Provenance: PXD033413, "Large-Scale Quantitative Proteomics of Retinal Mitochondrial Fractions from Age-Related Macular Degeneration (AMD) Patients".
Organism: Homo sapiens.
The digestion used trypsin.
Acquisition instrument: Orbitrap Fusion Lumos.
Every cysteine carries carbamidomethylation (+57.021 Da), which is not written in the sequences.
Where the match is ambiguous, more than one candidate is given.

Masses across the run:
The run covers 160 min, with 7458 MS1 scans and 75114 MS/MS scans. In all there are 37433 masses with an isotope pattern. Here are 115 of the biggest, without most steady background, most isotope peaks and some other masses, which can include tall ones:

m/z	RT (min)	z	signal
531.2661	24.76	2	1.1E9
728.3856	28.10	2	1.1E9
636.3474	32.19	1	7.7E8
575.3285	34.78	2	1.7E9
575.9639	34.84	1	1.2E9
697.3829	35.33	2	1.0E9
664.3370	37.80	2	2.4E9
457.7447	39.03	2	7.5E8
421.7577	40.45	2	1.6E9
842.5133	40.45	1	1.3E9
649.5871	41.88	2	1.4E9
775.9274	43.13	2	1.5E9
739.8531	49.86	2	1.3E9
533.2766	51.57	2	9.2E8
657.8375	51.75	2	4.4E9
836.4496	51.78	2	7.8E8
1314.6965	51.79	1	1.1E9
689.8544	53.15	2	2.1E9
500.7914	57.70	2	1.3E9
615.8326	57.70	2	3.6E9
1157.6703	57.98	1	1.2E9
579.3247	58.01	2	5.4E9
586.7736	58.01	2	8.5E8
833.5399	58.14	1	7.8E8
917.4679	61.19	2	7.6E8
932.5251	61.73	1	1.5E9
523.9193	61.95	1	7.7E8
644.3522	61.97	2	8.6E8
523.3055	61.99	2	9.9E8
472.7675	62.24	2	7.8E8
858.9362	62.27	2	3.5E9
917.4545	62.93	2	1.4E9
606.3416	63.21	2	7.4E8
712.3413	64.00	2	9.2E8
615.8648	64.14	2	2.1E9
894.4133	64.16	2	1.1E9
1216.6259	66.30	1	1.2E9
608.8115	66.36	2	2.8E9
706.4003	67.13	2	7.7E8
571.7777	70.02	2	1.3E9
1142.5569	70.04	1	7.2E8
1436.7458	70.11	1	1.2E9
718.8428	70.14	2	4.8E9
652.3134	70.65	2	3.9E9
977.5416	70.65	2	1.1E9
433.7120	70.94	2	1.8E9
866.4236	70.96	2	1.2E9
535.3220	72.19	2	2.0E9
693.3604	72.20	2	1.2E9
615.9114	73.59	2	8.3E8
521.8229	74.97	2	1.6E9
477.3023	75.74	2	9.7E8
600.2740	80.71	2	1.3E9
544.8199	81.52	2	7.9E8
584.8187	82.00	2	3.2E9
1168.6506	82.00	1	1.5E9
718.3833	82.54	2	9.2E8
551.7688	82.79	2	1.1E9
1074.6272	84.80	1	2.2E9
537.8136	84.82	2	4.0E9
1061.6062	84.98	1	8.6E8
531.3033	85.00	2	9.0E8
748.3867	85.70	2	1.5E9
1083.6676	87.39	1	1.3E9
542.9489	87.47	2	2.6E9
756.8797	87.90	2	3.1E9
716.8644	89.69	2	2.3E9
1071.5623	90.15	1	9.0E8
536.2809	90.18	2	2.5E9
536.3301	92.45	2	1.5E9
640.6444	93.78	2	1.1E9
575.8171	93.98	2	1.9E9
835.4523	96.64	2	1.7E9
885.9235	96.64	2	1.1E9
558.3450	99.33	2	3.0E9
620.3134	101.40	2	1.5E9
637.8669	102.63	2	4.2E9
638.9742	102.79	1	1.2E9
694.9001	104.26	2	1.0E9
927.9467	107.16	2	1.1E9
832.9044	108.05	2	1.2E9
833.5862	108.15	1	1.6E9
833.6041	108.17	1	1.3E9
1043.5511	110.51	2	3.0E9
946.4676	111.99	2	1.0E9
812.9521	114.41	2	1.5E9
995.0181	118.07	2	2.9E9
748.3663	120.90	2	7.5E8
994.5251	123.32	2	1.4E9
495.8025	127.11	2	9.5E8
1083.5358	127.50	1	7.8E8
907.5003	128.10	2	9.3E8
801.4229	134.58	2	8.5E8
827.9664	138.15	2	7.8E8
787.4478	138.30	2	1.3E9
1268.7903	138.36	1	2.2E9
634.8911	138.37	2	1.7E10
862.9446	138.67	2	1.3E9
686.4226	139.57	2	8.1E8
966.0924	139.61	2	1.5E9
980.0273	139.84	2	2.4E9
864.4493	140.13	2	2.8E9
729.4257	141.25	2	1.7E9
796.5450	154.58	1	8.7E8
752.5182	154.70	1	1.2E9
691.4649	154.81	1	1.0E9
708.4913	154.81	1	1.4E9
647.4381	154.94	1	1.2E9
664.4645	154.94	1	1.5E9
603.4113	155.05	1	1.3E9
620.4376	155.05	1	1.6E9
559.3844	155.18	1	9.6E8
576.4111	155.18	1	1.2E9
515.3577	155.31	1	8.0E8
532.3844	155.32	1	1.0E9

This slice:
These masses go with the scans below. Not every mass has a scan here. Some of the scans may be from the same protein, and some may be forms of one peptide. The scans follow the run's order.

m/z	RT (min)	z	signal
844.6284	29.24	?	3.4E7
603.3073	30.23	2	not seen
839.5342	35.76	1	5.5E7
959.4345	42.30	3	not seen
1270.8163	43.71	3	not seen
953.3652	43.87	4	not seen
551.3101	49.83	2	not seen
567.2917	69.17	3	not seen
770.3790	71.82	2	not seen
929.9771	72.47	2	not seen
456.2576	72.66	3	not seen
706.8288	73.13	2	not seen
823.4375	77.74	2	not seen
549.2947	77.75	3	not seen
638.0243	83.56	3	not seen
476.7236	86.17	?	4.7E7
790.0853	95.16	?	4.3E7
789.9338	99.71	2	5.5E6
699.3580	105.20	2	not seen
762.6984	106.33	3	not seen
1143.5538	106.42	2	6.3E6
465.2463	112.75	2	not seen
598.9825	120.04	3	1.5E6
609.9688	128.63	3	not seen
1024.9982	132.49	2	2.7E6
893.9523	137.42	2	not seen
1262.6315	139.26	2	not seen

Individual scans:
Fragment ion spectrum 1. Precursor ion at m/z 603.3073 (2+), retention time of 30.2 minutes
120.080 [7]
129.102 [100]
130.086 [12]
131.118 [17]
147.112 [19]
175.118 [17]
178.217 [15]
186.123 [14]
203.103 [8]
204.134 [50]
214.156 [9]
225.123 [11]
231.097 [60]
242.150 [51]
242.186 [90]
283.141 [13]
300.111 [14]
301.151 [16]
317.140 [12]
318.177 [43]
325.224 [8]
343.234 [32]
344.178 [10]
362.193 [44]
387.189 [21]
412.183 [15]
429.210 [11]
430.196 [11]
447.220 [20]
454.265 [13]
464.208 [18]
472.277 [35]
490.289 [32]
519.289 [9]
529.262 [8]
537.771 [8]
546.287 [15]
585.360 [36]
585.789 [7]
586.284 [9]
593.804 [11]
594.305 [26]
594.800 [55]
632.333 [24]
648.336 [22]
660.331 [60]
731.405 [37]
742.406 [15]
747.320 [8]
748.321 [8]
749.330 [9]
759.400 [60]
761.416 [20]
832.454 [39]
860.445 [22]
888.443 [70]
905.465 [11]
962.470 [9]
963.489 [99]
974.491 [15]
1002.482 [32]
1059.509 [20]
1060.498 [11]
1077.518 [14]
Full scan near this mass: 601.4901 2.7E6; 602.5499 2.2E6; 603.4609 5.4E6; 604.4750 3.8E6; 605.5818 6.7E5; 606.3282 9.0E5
Explained peaks:
mz,ion
147.112,y1 +K
204.134,y2 +G
318.177,y3 +N
447.220,y4 +E
546.287,y5 +V
742.406,y7 +PV
317.140,b2 +CR
464.208,b3 +F
660.331,b5 +PV
759.400,b6 +V
888.443,b7 +E
1002.482,b8 +N
1059.509,b9 +G
129.102,y1-18
130.086,y1-17
186.123,y2-18
301.151,y3-17
429.210,y4-18
430.196,y4-17
529.262,y5-17
300.111,b2-17
632.333,a5
731.405,a6
860.445,a7
974.491,a8
594.305,precursor-18^2
594.800,precursor-17^2
120.080,imm. F
What it could be:
1. CRFPVVENGK	high
Protein: Membrane cofactor protein (CD46, P15529)
Probable co-eluting peptide: LQMAIEESKR [z=2] - y1 175.118, b2 242.150, y4 519.289, y5 648.336, y6 761.416, y7 832.454, y8 963.489

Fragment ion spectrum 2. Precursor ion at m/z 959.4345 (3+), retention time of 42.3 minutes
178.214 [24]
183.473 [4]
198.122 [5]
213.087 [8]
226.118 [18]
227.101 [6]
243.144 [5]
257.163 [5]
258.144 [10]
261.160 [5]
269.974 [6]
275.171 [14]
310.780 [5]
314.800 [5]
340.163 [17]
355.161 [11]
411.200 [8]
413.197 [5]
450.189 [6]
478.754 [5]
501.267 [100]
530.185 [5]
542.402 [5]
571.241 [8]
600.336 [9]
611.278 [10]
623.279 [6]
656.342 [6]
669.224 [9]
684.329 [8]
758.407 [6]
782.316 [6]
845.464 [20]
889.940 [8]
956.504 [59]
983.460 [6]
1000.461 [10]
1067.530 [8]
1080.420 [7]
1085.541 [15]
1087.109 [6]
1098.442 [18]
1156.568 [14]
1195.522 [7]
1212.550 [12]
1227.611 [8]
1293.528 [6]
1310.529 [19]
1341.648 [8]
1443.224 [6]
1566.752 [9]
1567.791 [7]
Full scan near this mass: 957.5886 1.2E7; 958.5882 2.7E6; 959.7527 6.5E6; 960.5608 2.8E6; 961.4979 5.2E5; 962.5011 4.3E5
Explained peaks:
mz,ion
275.171,y2 +QK
501.267,y4 +PE
600.336,y5 +V
758.407,y7 +GT
956.504,y9 +PT
478.754,y9^2
1085.541,y10 +E
1156.568,y11 +A
1227.611,y12 +A
1341.648,y13 +N
1566.752,y15 +PQ
889.940,y17^2 +PD
243.144,b2 +KN
669.224,b6
782.316,b7 +L
1098.442,b10 +TTN
1195.522,b11 +P
1310.529,b12 +D
258.144,y2-17
1067.530,y10-18
226.118,b2-17
571.241,b6-98
684.329,b7-98
1000.461,b10-98
1080.420,b10-18
1212.550,b12-98
213.087,internal-PD
227.101,internal-EP
340.163,internal-PQN
355.161,internal-PEQ
411.200,internal-PQNA
611.278,internal-PQNAAE
623.279,internal-PDPQNA
What it could be:
1. KNSS[Phospho]GDLTTNPDPQNAAEPTGTVPEQK	low
2. KNS[Phospho]SGDLTTNPDPQNAAEPTGTVPEQK	low
Protein: Cyclic nucleotide-gated channel beta-3 (CNGB3, Q9NQW8)

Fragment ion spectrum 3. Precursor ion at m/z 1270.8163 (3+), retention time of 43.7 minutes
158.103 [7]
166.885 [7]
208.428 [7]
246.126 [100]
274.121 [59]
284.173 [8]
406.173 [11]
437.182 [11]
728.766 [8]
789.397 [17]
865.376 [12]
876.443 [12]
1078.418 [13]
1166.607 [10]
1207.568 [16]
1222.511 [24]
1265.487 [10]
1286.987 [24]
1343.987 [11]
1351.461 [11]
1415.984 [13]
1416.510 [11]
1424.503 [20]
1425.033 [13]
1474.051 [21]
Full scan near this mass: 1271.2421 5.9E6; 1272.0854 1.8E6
Explained peaks:
mz,ion
284.173,y2 +HK
789.397,y7
876.443,y8 +S
1222.511,y11 +GCE
1078.418,y19^2
1343.987,y24^2
274.121,b2 +CI
437.182,b3 +Y
865.376,b6 +QNW
246.126,a2
406.173,internal-YQN
What it could be:
1. CIYQNWVCDGEDDCKDNGDEDGCESGPHDVHK	fairly high
Protein: Low-density lipoprotein receptor-related protein 2 (LRP2, P98164)

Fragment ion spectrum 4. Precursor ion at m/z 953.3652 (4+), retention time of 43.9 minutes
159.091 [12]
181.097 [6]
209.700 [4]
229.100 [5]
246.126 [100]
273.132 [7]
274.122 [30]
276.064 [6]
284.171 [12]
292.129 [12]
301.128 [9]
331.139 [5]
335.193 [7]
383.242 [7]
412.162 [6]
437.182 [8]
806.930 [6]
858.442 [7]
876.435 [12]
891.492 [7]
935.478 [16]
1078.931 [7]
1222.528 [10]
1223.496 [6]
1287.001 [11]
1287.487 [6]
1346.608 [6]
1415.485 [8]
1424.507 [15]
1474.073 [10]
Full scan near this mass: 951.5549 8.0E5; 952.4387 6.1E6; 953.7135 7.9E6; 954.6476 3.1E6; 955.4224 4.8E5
Same neutral mass as scan 3, at another charge and at about the same time. Shared peaks include scan 3's b2, b3, y2, y8 and y11.
Explained peaks:
mz,ion
284.171,y2 +HK
383.242,y3 +V
876.435,y8
1222.528,y11 +GCE
274.122,b2 +CI
437.182,b3 +Y
1415.485,y25-17^2
246.126,a2
273.132,internal-NW-28
276.064,internal-CD
292.129,internal-YQ
301.128,internal-NW
159.091,imm. W
What it could be:
1. CIYQNWVCDGEDDCKDNGDEDGCESGPHDVHK	low
Protein: Low-density lipoprotein receptor-related protein 2 (LRP2, P98164), if the peptide is right

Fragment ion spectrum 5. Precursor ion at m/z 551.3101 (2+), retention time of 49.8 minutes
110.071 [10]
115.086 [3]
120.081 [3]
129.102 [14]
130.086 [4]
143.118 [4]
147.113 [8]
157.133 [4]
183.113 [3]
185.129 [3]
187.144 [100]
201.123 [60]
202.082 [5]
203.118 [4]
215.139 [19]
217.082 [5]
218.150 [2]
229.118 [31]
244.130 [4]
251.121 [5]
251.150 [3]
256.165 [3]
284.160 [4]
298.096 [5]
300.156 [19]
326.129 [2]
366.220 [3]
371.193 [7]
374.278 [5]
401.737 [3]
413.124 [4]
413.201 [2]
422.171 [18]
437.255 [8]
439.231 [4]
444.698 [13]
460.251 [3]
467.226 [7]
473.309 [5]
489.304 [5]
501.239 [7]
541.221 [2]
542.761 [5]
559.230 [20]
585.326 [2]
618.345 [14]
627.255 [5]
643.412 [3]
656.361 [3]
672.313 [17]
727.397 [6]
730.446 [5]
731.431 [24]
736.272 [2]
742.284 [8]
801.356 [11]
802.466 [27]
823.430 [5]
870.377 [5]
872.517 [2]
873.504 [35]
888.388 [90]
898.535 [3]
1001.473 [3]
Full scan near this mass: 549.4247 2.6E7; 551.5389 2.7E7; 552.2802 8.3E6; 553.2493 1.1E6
Explained peaks:
mz,ion
147.113,y1 +K
374.278,y3 +KV
489.304,y4 +D
618.345,y5 +E
731.431,y6 +L
366.220,y6^2
802.466,y7 +A
401.737,y7^2
873.504,y8 +A
437.255,y8^2
229.118,b2 +DL
300.156,b3 +A
371.193,b4 +A
129.102,y1-18
130.086,y1-17
201.123,a2
256.165,internal-LAA
What it could be:
1. DLAALEDKVK	high
Protein: Spectrin alpha chain, non-erythrocytic 1 (SPTAN1, Q13813)

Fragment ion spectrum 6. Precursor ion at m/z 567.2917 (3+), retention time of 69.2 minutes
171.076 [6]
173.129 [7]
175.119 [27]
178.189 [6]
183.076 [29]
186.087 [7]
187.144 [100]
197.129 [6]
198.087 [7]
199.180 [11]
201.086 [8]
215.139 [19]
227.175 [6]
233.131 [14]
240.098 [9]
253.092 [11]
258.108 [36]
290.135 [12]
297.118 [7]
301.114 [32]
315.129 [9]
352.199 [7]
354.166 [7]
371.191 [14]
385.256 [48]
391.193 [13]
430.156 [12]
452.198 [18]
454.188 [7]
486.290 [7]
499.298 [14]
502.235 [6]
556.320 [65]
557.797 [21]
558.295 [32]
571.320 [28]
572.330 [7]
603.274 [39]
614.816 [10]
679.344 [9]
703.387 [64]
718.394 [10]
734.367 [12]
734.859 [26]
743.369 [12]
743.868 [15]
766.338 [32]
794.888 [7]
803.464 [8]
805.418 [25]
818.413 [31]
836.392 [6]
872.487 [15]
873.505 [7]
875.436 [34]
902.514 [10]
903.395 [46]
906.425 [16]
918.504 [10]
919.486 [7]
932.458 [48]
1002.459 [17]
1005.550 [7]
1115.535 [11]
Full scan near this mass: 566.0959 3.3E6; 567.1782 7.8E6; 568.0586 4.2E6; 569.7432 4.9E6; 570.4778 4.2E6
Explained peaks:
mz,ion
175.119,y1 +R
391.193,y3 +SE
603.274,y5 +PD
766.338,y6 +Y
903.395,y7 +H
452.198,y7^2
1002.459,y8 +V
1115.535,y9 +L
614.816,y10^2 +I
679.344,y11^2 +E
743.369,y12^2 +Q
215.139,b2 +TL
734.367,y12-18^2
734.859,y12-17^2
197.129,b2-18
187.144,a2
371.191,internal-LQE
743.868,y12^2 13C
What it could be:
1. TLQEILVHYPDSER	high
Protein: Cyclic nucleotide-gated channel beta-3 (CNGB3, Q9NQW8)

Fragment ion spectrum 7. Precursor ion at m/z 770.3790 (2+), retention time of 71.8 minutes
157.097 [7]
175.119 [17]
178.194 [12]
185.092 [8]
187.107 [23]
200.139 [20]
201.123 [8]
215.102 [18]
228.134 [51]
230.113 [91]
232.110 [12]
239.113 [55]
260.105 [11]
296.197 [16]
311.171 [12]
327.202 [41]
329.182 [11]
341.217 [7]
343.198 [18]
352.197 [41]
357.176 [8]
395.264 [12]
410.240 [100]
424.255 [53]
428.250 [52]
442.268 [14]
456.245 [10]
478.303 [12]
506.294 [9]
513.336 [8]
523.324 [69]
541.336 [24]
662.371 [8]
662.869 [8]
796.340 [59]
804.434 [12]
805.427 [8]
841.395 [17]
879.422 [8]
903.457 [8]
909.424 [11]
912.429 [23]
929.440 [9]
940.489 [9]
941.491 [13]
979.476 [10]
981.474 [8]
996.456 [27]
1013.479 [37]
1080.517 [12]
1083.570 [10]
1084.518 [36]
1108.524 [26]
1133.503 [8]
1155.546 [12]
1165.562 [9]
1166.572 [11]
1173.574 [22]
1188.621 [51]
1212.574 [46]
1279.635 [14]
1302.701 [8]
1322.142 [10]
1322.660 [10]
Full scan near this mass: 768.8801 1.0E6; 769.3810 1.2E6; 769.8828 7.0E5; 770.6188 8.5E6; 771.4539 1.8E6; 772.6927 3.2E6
Explained peaks:
mz,ion
175.119,y1 +R
841.395,y6
912.429,y7 +A
1013.479,y8 +T
1084.518,y9 +A
1155.546,y10 +A
1212.574,y11 +G
215.102,b2 +DV
456.245,b5 +IGA
996.456,y8-17
187.107,a2
428.250,a5
What it could be:
1. DVIGAATANQNYFR	high
Protein: Cyclic nucleotide-gated channel beta-3 (CNGB3, Q9NQW8)

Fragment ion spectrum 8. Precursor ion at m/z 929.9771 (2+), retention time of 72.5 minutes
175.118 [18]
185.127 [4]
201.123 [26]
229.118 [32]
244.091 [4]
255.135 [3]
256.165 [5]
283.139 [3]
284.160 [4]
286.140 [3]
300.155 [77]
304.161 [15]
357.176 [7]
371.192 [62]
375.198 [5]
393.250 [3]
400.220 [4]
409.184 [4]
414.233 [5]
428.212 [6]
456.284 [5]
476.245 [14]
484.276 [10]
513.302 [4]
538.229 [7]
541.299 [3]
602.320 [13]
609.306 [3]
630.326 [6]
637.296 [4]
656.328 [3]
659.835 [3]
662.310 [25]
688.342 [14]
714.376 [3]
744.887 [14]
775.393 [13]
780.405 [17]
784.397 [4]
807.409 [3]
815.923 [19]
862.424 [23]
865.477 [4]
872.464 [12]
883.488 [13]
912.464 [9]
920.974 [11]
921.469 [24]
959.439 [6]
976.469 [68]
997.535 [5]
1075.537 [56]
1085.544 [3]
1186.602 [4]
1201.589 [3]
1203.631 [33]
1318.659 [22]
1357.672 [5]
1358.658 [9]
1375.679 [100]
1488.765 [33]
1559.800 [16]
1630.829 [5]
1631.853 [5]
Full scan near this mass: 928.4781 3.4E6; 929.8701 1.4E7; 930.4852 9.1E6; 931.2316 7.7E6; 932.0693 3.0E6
Explained peaks:
mz,ion
175.118,y1 +R
304.161,y2 +E
375.198,y3 +A
476.245,y4 +T
662.310,y6 +GE
775.393,y7 +L
862.424,y8 +S
976.469,y9 +N
1075.537,y10 +V
1203.631,y11 +K
602.320,y11^2
1318.659,y12 +D
659.835,y12^2
1375.679,y13 +G
688.342,y13^2
1488.765,y14 +L
744.887,y14^2
1559.800,y15 +A
780.405,y15^2
1630.829,y16 +A
815.923,y16^2
872.464,y17^2 +L
229.118,b2 +DL
300.155,b3 +A
371.192,b4 +A
484.276,b5 +L
541.299,b6 +G
656.328,b7 +D
883.488,b9 +KV
997.535,b10 +N
959.439,y9-17
1186.602,y11-17
1357.672,y13-18
1358.658,y13-17
807.409,y16-17^2
865.477,b9-18
201.123,a2
456.284,a5
513.302,a6
920.974,precursor-18^2
921.469,precursor-17^2
185.127,internal-LA
256.165,internal-LAA
286.140,internal-LGD
357.176,internal-ALGD
400.220,internal-GDKV
414.233,internal-LGDK
What it could be:
1. DLAALGDKVNSLGETAER	high
Protein: Spectrin alpha chain, non-erythrocytic 1 (SPTAN1, Q13813)

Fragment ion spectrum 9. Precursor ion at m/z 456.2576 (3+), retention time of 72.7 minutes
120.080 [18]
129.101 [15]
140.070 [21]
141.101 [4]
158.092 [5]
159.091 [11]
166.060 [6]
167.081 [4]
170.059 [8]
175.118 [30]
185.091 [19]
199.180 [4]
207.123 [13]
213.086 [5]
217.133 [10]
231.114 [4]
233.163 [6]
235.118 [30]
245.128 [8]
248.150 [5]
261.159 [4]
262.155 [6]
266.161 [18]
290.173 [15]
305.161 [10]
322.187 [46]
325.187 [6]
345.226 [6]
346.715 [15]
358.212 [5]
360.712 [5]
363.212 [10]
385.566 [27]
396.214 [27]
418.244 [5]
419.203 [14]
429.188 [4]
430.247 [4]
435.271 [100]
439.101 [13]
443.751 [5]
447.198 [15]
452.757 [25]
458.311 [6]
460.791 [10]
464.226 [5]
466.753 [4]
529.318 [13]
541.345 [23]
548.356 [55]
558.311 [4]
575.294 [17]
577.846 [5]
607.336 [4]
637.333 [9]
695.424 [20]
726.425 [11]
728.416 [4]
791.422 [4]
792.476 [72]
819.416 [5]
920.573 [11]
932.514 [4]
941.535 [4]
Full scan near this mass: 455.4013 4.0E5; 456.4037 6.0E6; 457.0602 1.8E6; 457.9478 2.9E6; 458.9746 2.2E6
Explained peaks:
mz,ion
175.118,y1 +R
322.187,y2 +F
435.271,y3 +L
548.356,y4 +L
695.424,y5 +F
792.476,y6 +P
920.573,y7 +K
460.791,y7^2
529.318,y8^2 +H
577.846,y9^2 +P
385.566,y9^3
213.086,b2 +[Gln->pyro-Glu]-QT
447.198,b4 +PH
575.294,b5 +K
819.416,b7 +PF
466.753,b8^2 +L
158.092,y1-17
305.161,y2-17
418.244,y3-17
429.188,b4-18
185.091,a2
419.203,a4
791.422,a7
207.123,internal-PH-28
217.133,internal-PF-28
233.163,internal-FL-28
235.118,internal-PH
245.128,internal-PF
261.159,internal-FL
266.161,internal-HK
358.212,internal-PFL
363.212,internal-PHK
607.336,internal-PHKPF
120.080,imm. F
What it could be:
1. [Gln->pyro-Glu]-QTPHKPFLLFR	high
Protein: Long-chain fatty acid transport protein 2 (SLC27A2, O14975)

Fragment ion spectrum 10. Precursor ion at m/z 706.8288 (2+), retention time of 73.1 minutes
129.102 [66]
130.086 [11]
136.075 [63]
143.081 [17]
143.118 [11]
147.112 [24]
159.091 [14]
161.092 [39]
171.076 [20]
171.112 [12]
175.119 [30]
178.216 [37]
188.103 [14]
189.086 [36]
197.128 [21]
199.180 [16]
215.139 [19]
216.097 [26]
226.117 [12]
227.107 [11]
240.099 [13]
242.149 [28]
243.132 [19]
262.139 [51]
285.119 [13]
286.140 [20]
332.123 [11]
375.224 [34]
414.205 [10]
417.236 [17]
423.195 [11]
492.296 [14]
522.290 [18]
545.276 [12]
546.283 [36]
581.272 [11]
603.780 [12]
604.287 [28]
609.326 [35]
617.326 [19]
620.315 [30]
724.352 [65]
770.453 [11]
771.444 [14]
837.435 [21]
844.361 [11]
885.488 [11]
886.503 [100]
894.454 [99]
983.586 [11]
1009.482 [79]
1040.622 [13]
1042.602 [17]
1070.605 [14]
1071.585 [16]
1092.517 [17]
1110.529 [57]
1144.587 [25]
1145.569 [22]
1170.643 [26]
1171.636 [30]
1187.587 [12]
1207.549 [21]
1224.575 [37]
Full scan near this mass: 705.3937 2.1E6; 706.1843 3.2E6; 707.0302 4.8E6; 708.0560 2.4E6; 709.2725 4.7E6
Explained peaks:
mz,ion
147.112,y1 +K
262.139,y2 +D
375.224,y3 +L
522.290,y4 +F
609.326,y5 +S
724.352,y6 +D
837.435,y7 +I
894.454,y8 +G
1009.482,y9 +D
1110.529,y10 +T
1224.575,y11 +N
189.086,b2 +TS
129.102,y1-18
130.086,y1-17
1092.517,y10-18
1207.549,y11-17
603.780,y11-18^2
171.076,b2-18
285.119,b3-18
161.092,a2
143.118,internal-GI-28
171.112,internal-GI
188.103,internal-NT-28
216.097,internal-NT
286.140,internal-DGI
What it could be:
1. TSNTDGIDSFLDK	high
Protein: Long-chain fatty acid transport protein 2 (SLC27A2, O14975)

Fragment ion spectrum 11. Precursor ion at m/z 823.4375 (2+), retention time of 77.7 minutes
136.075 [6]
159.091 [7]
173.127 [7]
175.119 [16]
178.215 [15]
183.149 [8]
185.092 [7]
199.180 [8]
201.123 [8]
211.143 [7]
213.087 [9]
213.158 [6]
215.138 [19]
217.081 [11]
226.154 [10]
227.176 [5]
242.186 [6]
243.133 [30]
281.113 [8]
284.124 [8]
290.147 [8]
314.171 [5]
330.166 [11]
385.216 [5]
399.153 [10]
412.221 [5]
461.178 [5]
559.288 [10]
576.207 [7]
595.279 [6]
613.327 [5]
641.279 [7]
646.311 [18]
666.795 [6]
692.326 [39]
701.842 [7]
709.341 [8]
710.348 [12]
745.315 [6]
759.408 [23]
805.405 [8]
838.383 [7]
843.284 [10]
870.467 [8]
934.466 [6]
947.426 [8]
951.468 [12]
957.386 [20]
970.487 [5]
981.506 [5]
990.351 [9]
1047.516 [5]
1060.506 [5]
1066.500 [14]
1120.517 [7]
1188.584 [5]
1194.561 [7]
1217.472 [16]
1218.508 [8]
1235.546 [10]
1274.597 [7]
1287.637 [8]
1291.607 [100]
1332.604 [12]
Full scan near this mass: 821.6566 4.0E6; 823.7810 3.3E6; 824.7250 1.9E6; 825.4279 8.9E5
Explained peaks:
mz,ion
175.119,y1 +R
709.341,y5
838.383,y6 +E
951.468,y7 +L
1066.500,y8 +D
1194.561,y9 +Q
1291.607,y10 +P
646.311,y10^2
710.348,y11^2 +K
227.176,b2 +LL
692.326,y5-17
1274.597,y10-17
701.842,y11-17^2
199.180,a2
What it could be:
1. LLKPQDLEMQFQR	high
Protein: Carnitine O-palmitoyltransferase 1, muscle isoform (CPT1B, Q92523)

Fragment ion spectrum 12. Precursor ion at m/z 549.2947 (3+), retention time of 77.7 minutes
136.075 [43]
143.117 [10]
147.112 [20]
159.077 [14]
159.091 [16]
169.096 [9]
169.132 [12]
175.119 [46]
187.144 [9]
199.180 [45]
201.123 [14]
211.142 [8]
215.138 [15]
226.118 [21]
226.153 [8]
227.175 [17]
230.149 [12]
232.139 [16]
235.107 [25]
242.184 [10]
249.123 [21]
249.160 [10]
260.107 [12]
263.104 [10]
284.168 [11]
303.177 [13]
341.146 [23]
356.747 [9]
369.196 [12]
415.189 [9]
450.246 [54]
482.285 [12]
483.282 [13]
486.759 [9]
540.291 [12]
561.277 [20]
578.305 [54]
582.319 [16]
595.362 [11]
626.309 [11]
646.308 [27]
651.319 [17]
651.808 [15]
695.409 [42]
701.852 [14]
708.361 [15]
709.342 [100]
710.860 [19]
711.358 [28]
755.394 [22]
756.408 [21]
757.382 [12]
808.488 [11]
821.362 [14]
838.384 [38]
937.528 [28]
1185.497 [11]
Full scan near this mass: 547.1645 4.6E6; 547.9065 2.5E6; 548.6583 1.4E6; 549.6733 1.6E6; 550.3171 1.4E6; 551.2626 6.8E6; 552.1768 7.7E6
The same neutral mass as scan 11, at another charge and at about the same time. Recurring here: scan 11's b2, y1, y5, y6 and y10^2.
Explained peaks:
mz,ion
175.119,y1 +R
303.177,y2 +Q
450.246,y3 +F
578.305,y4 +Q
709.342,y5 +M
838.384,y6 +E
646.308,y10^2
227.175,b2 +LL
695.409,b6
808.488,b7 +L
937.528,b8 +E
561.277,y4-17
821.362,y6-17
169.132,b3-18^2
199.180,a2
226.118,internal-PQ
226.153,internal-KP
242.184,internal-LK
260.107,internal-MQ
341.146,internal-PQD
What it could be:
1. LLKPQDLEMQFQR	high
Protein: Carnitine O-palmitoyltransferase 1, muscle isoform (CPT1B, Q92523)
Probable co-eluting peptide: TKLGEDMLCLLHGR [z=3] - b2 230.149, y2 232.139, y3 369.196, y4 482.285, y5 595.362, y6 755.394

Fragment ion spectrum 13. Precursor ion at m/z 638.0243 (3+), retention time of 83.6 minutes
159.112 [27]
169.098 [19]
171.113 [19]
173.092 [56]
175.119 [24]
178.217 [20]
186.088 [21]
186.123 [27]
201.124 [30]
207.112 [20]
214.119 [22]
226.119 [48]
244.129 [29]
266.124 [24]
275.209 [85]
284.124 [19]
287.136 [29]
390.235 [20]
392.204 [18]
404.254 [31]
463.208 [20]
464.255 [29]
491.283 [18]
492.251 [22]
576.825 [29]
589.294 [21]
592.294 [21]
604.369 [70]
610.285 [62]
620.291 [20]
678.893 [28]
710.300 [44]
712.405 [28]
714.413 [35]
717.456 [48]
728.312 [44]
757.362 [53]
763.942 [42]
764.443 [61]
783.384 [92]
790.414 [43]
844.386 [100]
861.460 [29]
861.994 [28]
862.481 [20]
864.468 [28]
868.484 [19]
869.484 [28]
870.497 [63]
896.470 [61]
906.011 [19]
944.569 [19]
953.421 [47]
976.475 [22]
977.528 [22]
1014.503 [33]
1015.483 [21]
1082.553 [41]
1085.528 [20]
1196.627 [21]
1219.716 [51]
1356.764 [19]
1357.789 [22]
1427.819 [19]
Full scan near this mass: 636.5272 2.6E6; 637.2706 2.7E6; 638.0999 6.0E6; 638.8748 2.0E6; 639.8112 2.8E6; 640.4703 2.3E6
Explained peaks:
mz,ion
275.209,y2 +KK
390.235,y3 +D
604.369,y5 +TL
717.456,y6 +L
944.569,y8 +NL
1219.716,y11 +GFA
1356.764,y12 +H
678.893,y12^2
1427.819,y13 +A
714.413,y13^2
763.942,y14^2 +V
870.497,y16^2 +NV
906.011,y17^2 +A
173.092,b2 +TA
287.136,b3 +N
1082.553,b11
861.994,y16-17^2
764.443,y14^2 13C
What it could be:
1. TANVVAHGFANLLTLDKK	high
Protein: Cyclic nucleotide-gated channel beta-3 (CNGB3, Q9NQW8)
Probable co-eluting peptide: HQETMTPAGLSFFQCR [z=3] - y1 175.119, b2 266.124, y3 463.208, b6 728.312, y6 844.386, b9 953.421, y9 1085.528

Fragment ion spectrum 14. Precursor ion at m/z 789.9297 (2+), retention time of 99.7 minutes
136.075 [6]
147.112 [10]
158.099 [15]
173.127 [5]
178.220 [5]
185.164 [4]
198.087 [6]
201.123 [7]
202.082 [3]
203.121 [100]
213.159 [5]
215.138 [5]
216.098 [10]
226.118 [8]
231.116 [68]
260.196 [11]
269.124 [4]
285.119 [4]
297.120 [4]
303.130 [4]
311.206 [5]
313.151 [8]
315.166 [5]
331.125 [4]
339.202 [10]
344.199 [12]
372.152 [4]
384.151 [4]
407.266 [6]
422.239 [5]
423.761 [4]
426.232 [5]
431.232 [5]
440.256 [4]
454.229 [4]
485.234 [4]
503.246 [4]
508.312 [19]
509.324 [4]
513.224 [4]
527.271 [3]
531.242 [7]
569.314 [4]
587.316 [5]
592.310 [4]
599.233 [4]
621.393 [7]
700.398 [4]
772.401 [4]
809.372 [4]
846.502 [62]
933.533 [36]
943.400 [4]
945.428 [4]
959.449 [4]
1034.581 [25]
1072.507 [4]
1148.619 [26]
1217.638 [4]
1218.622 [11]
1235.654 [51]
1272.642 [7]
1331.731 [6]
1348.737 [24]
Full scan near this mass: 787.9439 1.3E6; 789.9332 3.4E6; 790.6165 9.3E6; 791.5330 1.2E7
Explained peaks:
mz,ion
147.112,y1 +K
260.196,y2 +L
407.266,y3 +F
508.312,y4 +T
621.393,y5 +I
846.502,y7 +PQ
423.761,y7^2
933.533,y8 +S
1034.581,y9 +T
1148.619,y10 +N
1235.654,y11 +S
1348.737,y12 +L
231.116,b2 +MV
344.199,b3 +L
431.232,b4 +S
1217.638,y11-18
1218.622,y11-17
1331.731,y12-17
527.271,b5-18
203.121,a2
173.127,internal-LS-28
185.164,internal-VL-28
198.087,internal-NT-18
201.123,internal-LS
202.082,internal-SN
213.159,internal-VL
215.138,internal-IT
216.098,internal-NT
226.118,internal-PQ
285.119,internal-SNT-18
303.130,internal-SNT
313.151,internal-SPQ
315.166,internal-LSN
339.202,internal-PQI
426.232,internal-SPQI
587.316,internal-PQITF
700.398,internal-PQITFL
What it could be:
1. MVLSNTSPQITFLK	high
Protein: Pyridine nucleotide-disulfide oxidoreductase domain-containing protein 2 (PYROXD2, Q8N2H3)

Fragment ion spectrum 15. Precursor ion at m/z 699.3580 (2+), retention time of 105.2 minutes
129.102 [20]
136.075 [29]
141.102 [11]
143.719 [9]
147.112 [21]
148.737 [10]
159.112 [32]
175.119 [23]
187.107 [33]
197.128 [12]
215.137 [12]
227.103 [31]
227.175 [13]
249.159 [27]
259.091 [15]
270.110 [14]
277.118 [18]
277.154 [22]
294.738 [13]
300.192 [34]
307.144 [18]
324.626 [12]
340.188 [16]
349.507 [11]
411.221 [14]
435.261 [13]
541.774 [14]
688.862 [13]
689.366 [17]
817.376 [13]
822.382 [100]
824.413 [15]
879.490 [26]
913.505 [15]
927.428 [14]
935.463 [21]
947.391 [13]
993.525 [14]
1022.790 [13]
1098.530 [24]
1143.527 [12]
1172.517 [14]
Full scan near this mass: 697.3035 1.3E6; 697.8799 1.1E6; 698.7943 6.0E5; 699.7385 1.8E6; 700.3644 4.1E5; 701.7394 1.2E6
Explained peaks:
mz,ion
147.112,y1 +K
307.144,y2 +C
822.382,y7
935.463,y8 +L
1098.530,y9 +Y
187.107,b2 +SV
300.192,b3 +L
129.102,y1-18
159.112,a2
270.110,internal-PGD
136.075,imm. Y
What it could be:
1. SVLYLPGDFVCK	high
Protein: Cyclic nucleotide-gated channel beta-3 (CNGB3, Q9NQW8)

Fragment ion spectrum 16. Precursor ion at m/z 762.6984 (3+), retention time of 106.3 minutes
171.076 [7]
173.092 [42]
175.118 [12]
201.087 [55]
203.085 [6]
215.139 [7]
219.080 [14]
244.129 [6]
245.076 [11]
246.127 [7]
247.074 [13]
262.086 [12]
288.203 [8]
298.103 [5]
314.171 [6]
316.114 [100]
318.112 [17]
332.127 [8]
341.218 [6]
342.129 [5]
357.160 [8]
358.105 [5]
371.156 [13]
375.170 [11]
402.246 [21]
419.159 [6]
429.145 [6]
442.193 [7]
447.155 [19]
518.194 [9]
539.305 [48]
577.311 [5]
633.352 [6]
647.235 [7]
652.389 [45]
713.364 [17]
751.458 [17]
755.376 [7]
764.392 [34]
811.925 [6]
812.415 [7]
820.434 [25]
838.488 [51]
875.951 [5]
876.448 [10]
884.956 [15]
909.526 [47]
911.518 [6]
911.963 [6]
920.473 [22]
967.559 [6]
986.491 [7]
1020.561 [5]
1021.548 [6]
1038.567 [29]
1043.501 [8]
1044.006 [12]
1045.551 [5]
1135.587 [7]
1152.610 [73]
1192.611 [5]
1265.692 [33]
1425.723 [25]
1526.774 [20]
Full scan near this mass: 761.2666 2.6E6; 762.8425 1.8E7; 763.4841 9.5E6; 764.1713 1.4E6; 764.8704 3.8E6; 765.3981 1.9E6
Explained peaks:
mz,ion
175.118,y1 +R
288.203,y2 +L
402.246,y3 +N
539.305,y4 +H
652.389,y5 +L
751.458,y6 +V
838.488,y7 +S
909.526,y8 +A
1038.567,y9 +E
1152.610,y10 +N
1265.692,y11 +L
633.352,y11^2
1425.723,y12 +C
713.364,y12^2
1526.774,y13 +T
820.434,y14^2 +L
884.956,y15^2 +E
920.473,y16^2 +A
1043.501,y18^2 +DM
201.087,b2 +AE
316.114,b3 +D
447.155,b4 +M
518.194,b5 +A
647.235,b6 +E
1020.561,y9-18
1021.548,y9-17
1135.587,y10-17
755.376,y13-17^2
811.925,y14-17^2
875.951,y15-18^2
876.448,y15-17^2
911.963,y16-17^2
298.103,b3-18
429.145,b4-18
173.092,a2
419.159,a4
203.085,internal-MA
215.139,internal-LT
219.080,internal-DM-28
245.076,internal-ED
247.074,internal-DM
262.086,internal-TC
314.171,internal-AEL
318.112,internal-DMA
332.127,internal-MAE
357.160,internal-LTC-18
375.170,internal-LTC
1044.006,y18^2 13C
What it could be:
1. AEDMAELTCLNEASVLHNLR	high
Protein: Myosin-14 (MYH14, Q7Z406)

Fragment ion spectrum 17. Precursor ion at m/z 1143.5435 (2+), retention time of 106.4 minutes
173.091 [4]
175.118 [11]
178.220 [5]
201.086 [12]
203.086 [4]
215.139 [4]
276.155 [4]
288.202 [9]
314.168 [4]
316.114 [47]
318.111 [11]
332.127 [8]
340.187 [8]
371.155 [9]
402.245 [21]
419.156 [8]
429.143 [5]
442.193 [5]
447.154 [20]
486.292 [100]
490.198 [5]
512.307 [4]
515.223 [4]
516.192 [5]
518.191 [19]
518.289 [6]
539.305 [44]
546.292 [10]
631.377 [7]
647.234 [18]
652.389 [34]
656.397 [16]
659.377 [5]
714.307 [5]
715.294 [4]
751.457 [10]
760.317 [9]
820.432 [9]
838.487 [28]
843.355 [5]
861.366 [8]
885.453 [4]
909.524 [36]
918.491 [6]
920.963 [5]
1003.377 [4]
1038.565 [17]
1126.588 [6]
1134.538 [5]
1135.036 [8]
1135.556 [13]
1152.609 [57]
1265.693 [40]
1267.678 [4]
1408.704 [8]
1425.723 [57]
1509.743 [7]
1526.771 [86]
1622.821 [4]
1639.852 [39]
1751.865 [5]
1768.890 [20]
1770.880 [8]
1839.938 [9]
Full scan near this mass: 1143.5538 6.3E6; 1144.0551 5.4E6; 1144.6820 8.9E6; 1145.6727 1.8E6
The same neutral mass as scan 16, in a different charge state and at about the same time. The peaks in common include that scan's y7, y8, y9, y10, y11, y12, y13 and y14^2.
Explained peaks:
mz,ion
175.118,y1 +R
288.202,y2 +L
402.245,y3 +N
539.305,y4 +H
652.389,y5 +L
751.457,y6 +V
838.487,y7 +S
909.524,y8 +A
1038.565,y9 +E
1152.609,y10 +N
1265.693,y11 +L
1425.723,y12 +C
1526.771,y13 +T
1639.852,y14 +L
820.432,y14^2
1768.890,y15 +E
1839.938,y16 +A
201.086,b2 +AE
316.114,b3 +D
447.154,b4 +M
518.191,b5 +A
647.234,b6 +E
760.317,b7 +L
861.366,b8 +T
1408.704,y12-17
1509.743,y13-17
1622.821,y14-17
1751.865,y15-17
429.143,b4-18
843.355,b8-18
1003.377,b9-18
173.091,a2
419.156,a4
490.198,a5
1134.538,precursor-18^2
1135.036,precursor-17^2
203.086,internal-MA
215.139,internal-LT
314.168,internal-AEL
318.111,internal-DMA
332.127,internal-MAE
What it could be:
1. AEDMAELTCLNEASVLHNLR	high
Protein: Myosin-14 (MYH14, Q7Z406)

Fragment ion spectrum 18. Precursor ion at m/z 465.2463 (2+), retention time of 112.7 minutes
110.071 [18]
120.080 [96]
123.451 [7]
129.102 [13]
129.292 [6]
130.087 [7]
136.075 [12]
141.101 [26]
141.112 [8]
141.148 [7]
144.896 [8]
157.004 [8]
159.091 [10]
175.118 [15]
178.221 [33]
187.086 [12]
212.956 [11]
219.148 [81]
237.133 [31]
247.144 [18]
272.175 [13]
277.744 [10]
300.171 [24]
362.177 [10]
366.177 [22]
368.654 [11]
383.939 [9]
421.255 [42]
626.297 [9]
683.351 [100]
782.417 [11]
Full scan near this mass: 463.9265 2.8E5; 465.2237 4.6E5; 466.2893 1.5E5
Explained peaks:
mz,ion
175.118,y1 +R
421.255,y3 +VF
683.351,y5 +FD
782.417,y6 +V
247.144,b2 +FV
219.148,a2
120.080,imm. F
What it could be:
1. FVFDVFR	low

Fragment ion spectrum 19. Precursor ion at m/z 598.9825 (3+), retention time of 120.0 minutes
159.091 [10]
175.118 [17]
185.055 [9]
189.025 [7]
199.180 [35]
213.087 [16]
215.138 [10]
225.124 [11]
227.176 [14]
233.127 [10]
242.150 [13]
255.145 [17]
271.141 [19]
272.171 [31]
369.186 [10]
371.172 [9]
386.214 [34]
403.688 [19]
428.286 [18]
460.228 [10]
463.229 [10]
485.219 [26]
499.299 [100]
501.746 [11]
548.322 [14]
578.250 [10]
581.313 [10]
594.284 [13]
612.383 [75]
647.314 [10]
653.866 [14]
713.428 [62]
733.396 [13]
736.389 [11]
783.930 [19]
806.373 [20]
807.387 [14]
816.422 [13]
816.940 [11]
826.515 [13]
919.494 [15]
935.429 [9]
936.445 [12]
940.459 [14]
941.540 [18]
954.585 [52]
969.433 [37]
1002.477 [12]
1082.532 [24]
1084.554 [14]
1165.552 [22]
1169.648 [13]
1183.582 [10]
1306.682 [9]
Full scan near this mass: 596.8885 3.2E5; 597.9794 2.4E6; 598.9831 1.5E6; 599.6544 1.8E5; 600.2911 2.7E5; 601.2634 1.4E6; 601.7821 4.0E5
Explained peaks:
mz,ion
175.118,y1 +R
272.171,y2 +P
386.214,y3 +N
499.299,y4 +L
612.383,y5 +L
713.428,y6 +T
826.515,y7 +L
941.540,y8 +D
1169.648,y10 +DL
653.866,y11^2 +H
969.433,b8
485.219,b8^2
255.145,y2-17
369.186,y3-17
1165.552,b10-18
233.127,a2
199.180,internal-LL-28
213.087,internal-PD
215.138,internal-LT
227.176,internal-LL
463.229,internal-PDIH
What it could be:
1. YPDIHDLDLTLLNPR	high
Protein: H(+)/Cl(-) exchange transporter 6 (CLCN6, P51797)

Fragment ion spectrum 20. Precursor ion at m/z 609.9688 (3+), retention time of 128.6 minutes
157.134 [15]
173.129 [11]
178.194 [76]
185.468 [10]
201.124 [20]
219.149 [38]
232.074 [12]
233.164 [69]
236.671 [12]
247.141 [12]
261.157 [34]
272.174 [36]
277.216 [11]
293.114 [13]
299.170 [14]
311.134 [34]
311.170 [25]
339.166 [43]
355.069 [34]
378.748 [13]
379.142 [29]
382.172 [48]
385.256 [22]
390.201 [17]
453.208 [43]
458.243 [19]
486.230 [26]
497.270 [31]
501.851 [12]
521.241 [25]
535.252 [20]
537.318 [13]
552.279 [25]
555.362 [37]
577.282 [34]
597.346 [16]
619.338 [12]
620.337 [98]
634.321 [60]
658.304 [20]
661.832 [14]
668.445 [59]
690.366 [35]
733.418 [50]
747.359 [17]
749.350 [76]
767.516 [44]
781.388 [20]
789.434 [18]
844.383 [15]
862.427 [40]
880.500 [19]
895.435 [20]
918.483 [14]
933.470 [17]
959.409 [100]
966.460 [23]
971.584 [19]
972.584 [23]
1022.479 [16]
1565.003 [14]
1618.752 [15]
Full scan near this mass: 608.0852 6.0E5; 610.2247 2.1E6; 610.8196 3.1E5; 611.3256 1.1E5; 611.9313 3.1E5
Explained peaks:
mz,ion
261.157,y2 +NK
390.201,y3 +E
521.241,y4 +M
749.350,y6 +DL
862.427,y7 +L
933.470,y8 +A
535.252,b5
634.321,b6 +V
781.388,b7 +F
895.435,b8 +N
966.460,b9 +A
What it could be:
1. SKGFDVFNALDLMENK	high
Protein: Glycylpeptide N-tetradecanoyltransferase 2 (NMT2, O60551)

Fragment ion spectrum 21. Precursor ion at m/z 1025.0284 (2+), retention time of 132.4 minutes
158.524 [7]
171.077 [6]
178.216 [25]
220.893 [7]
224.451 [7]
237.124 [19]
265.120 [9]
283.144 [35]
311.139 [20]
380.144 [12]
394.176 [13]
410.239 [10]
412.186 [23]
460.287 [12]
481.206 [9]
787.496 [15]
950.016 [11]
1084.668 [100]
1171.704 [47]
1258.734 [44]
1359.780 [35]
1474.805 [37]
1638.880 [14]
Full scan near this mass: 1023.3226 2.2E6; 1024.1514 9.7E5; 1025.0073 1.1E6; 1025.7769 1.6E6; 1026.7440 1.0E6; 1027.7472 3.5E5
Explained peaks:
mz,ion
460.287,y4
787.496,y7 +LTL
1084.668,y10 +PSI
1171.704,y11 +S
1258.734,y12 +S
1359.780,y13 +T
1474.805,y14 +D
311.139,b2 +FY
412.186,b3 +T
394.176,b3-18
283.144,a2
237.124,internal-YT-28
265.120,internal-YT
380.144,internal-TYD
What it could be:
1. FYTYDTSSPSILTLTAIR	high
Protein: BOS complex subunit NOMO2 (NOMO2, Q5JPE7) (or a close relative)

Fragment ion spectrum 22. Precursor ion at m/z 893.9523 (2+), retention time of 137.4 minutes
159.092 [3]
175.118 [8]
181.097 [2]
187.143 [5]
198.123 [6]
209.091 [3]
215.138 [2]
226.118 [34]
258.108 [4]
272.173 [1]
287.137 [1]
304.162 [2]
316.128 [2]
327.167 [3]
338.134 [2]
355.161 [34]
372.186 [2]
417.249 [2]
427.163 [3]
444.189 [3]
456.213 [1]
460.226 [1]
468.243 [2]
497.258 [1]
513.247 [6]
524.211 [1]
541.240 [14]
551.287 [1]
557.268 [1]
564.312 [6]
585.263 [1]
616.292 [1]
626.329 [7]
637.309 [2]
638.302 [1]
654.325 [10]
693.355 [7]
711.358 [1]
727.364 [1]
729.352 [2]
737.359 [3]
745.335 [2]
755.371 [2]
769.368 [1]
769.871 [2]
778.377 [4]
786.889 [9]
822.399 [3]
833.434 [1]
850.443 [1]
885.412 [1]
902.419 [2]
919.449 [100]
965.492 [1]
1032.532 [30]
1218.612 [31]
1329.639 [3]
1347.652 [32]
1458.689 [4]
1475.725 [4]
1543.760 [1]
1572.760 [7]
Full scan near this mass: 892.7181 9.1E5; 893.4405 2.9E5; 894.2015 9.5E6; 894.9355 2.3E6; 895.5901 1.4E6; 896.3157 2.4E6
Explained peaks:
mz,ion
175.118,y1 +R
304.162,y2 +E
417.249,y3 +L
564.312,y4 +F
693.355,y5 +E
822.399,y6 +E
919.449,y7 +P
460.226,y7^2
1032.532,y8 +L
1218.612,y9 +W
1347.652,y10 +E
1475.725,y11 +Q
1572.760,y12 +P
786.889,y12^2
215.138,b2 +LT
755.371,b6
287.137,y2-17
902.419,y7-17
1329.639,y10-18
1458.689,y11-17
729.352,y11-18^2
778.377,y12-17^2
551.287,b5-18
737.359,b6-18
850.443,b7-18
187.143,a2
198.123,internal-PQ-28
226.118,internal-PQ
258.108,internal-QE
316.128,internal-EW
327.167,internal-TPQ
355.161,internal-PQE
444.189,internal-QEW
541.240,internal-PQEW
557.268,internal-QEWL
616.292,internal-PEEFL
654.325,internal-PQEWL
745.335,internal-PEEFLE
159.092,imm. W
What it could be:
1. LTPQEWLPEEFLER	high
Protein: Pyridine nucleotide-disulfide oxidoreductase domain-containing protein 2 (PYROXD2, Q8N2H3)

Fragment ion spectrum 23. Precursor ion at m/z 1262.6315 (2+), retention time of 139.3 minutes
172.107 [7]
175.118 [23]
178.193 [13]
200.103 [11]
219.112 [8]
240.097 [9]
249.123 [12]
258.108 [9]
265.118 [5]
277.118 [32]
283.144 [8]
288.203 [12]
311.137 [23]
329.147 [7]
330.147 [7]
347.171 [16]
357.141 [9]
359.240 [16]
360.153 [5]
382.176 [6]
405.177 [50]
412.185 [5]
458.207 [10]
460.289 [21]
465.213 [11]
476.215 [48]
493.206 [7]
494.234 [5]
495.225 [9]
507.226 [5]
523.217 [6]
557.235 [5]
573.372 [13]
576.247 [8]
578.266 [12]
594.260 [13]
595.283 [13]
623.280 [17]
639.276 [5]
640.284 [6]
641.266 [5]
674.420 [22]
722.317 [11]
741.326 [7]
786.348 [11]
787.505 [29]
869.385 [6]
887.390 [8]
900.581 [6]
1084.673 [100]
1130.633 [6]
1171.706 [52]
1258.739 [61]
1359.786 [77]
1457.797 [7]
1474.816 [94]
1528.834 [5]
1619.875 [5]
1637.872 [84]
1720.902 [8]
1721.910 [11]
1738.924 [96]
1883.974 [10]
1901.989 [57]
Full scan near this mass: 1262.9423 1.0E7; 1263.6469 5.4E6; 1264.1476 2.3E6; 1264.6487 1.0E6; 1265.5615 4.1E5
Against scan 21, this peptide measures about 475.21 Da heavier. The peaks in common include scan 21's y4, y7, y10, y11, y12, y13 and y14. Shifted by that mass: scan 21's b2 to 786.348 (b6 here), b3 to 887.390 (b7 here).
Explained peaks:
mz,ion
175.118,y1 +R
288.203,y2 +I
359.240,y3 +A
460.289,y4 +T
573.372,y5 +L
674.420,y6 +T
787.505,y7 +L
900.581,y8 +I
1084.673,y10 +PS
1171.706,y11 +S
1258.739,y12 +S
1359.786,y13 +T
1474.816,y14 +D
1637.872,y15 +Y
1738.924,y16 +T
1901.989,y17 +Y
277.118,b2 +FE
405.177,b3 +Q
476.215,b4 +A
623.280,b5 +F
786.348,b6 +Y
887.390,b7 +T
1457.797,y14-17
1619.875,y15-18
1720.902,y16-18
1721.910,y16-17
1883.974,y17-18
458.207,b4-18
869.385,b7-18
249.123,a2
172.107,internal-QA-28
200.103,internal-QA
219.112,internal-AF
240.097,internal-EQ-18
258.108,internal-EQ
265.118,internal-YT
283.144,internal-FY-28
311.137,internal-FY
329.147,internal-EQA
347.171,internal-QAF
382.176,internal-AFY
412.185,internal-FYT
What it could be:
1. FEQAFYTYDTSSPSILTLTAIR	high
Protein: BOS complex subunit NOMO2 (NOMO2, Q5JPE7) (or a close relative)

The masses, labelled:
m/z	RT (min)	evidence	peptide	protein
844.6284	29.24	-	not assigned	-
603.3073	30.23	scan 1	CRFPVVENGK	CD46
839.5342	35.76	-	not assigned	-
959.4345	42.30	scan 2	KNSS[Phospho]GDLTTNPDPQNAAEPTGTVPEQK (site uncertain)	CNGB3
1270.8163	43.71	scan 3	CIYQNWVCDGEDDCKDNGDEDGCESGPHDVHK	LRP2
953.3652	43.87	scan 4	CIYQNWVCDGEDDCKDNGDEDGCESGPHDVHK (uncertain)	LRP2, if the peptide is right
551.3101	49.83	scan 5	DLAALEDKVK	SPTAN1
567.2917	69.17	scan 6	TLQEILVHYPDSER	CNGB3
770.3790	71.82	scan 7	DVIGAATANQNYFR	CNGB3
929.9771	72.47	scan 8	DLAALGDKVNSLGETAER	SPTAN1
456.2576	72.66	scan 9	[Gln->pyro-Glu]-QTPHKPFLLFR	SLC27A2
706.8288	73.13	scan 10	TSNTDGIDSFLDK	SLC27A2
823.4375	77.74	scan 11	LLKPQDLEMQFQR	CPT1B
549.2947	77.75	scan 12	LLKPQDLEMQFQR	CPT1B
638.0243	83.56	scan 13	TANVVAHGFANLLTLDKK	CNGB3
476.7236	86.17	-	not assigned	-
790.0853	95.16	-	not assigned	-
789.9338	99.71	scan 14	MVLSNTSPQITFLK	PYROXD2
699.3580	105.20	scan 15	SVLYLPGDFVCK	CNGB3
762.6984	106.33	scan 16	AEDMAELTCLNEASVLHNLR	MYH14
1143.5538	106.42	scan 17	AEDMAELTCLNEASVLHNLR	MYH14
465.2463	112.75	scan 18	FVFDVFR (uncertain)	-
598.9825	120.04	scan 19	YPDIHDLDLTLLNPR	CLCN6
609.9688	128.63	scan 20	SKGFDVFNALDLMENK	NMT2
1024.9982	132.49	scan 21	FYTYDTSSPSILTLTAIR	NOMO2 (or a close relative)
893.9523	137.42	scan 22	LTPQEWLPEEFLER	PYROXD2
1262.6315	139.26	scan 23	FEQAFYTYDTSSPSILTLTAIR	NOMO2 (or a close relative)

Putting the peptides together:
- Scans 2, 6, 7, 13 and 15: 5 peptides of Cyclic nucleotide-gated channel beta-3 (CNGB3, Q9NQW8). These scans cover residues 76-102, 443-456, 542-553 and 605-636 of its 809 residues.
- Scans 5 and 8: 2 peptides of Spectrin alpha chain, non-erythrocytic 1 (SPTAN1, Q13813). These scans cover residues 303-312 and 1281-1298 of its 2472 residues.
- Scans 9 and 10: 2 peptides of Long-chain fatty acid transport protein 2 (SLC27A2, O14975). These scans cover residues 65-75 and 185-197 of its 620 residues.
- Scans 14 and 22: 2 peptides of Pyridine nucleotide-disulfide oxidoreductase domain-containing protein 2 (PYROXD2, Q8N2H3). These scans cover residues 337-364 of its 581 residues.
- Scans 21 and 23: 2 peptides of BOS complex subunit NOMO2 (NOMO2, Q5JPE7). These scans cover residues 644-665 of its 1267 residues. Each could also come from a close relative.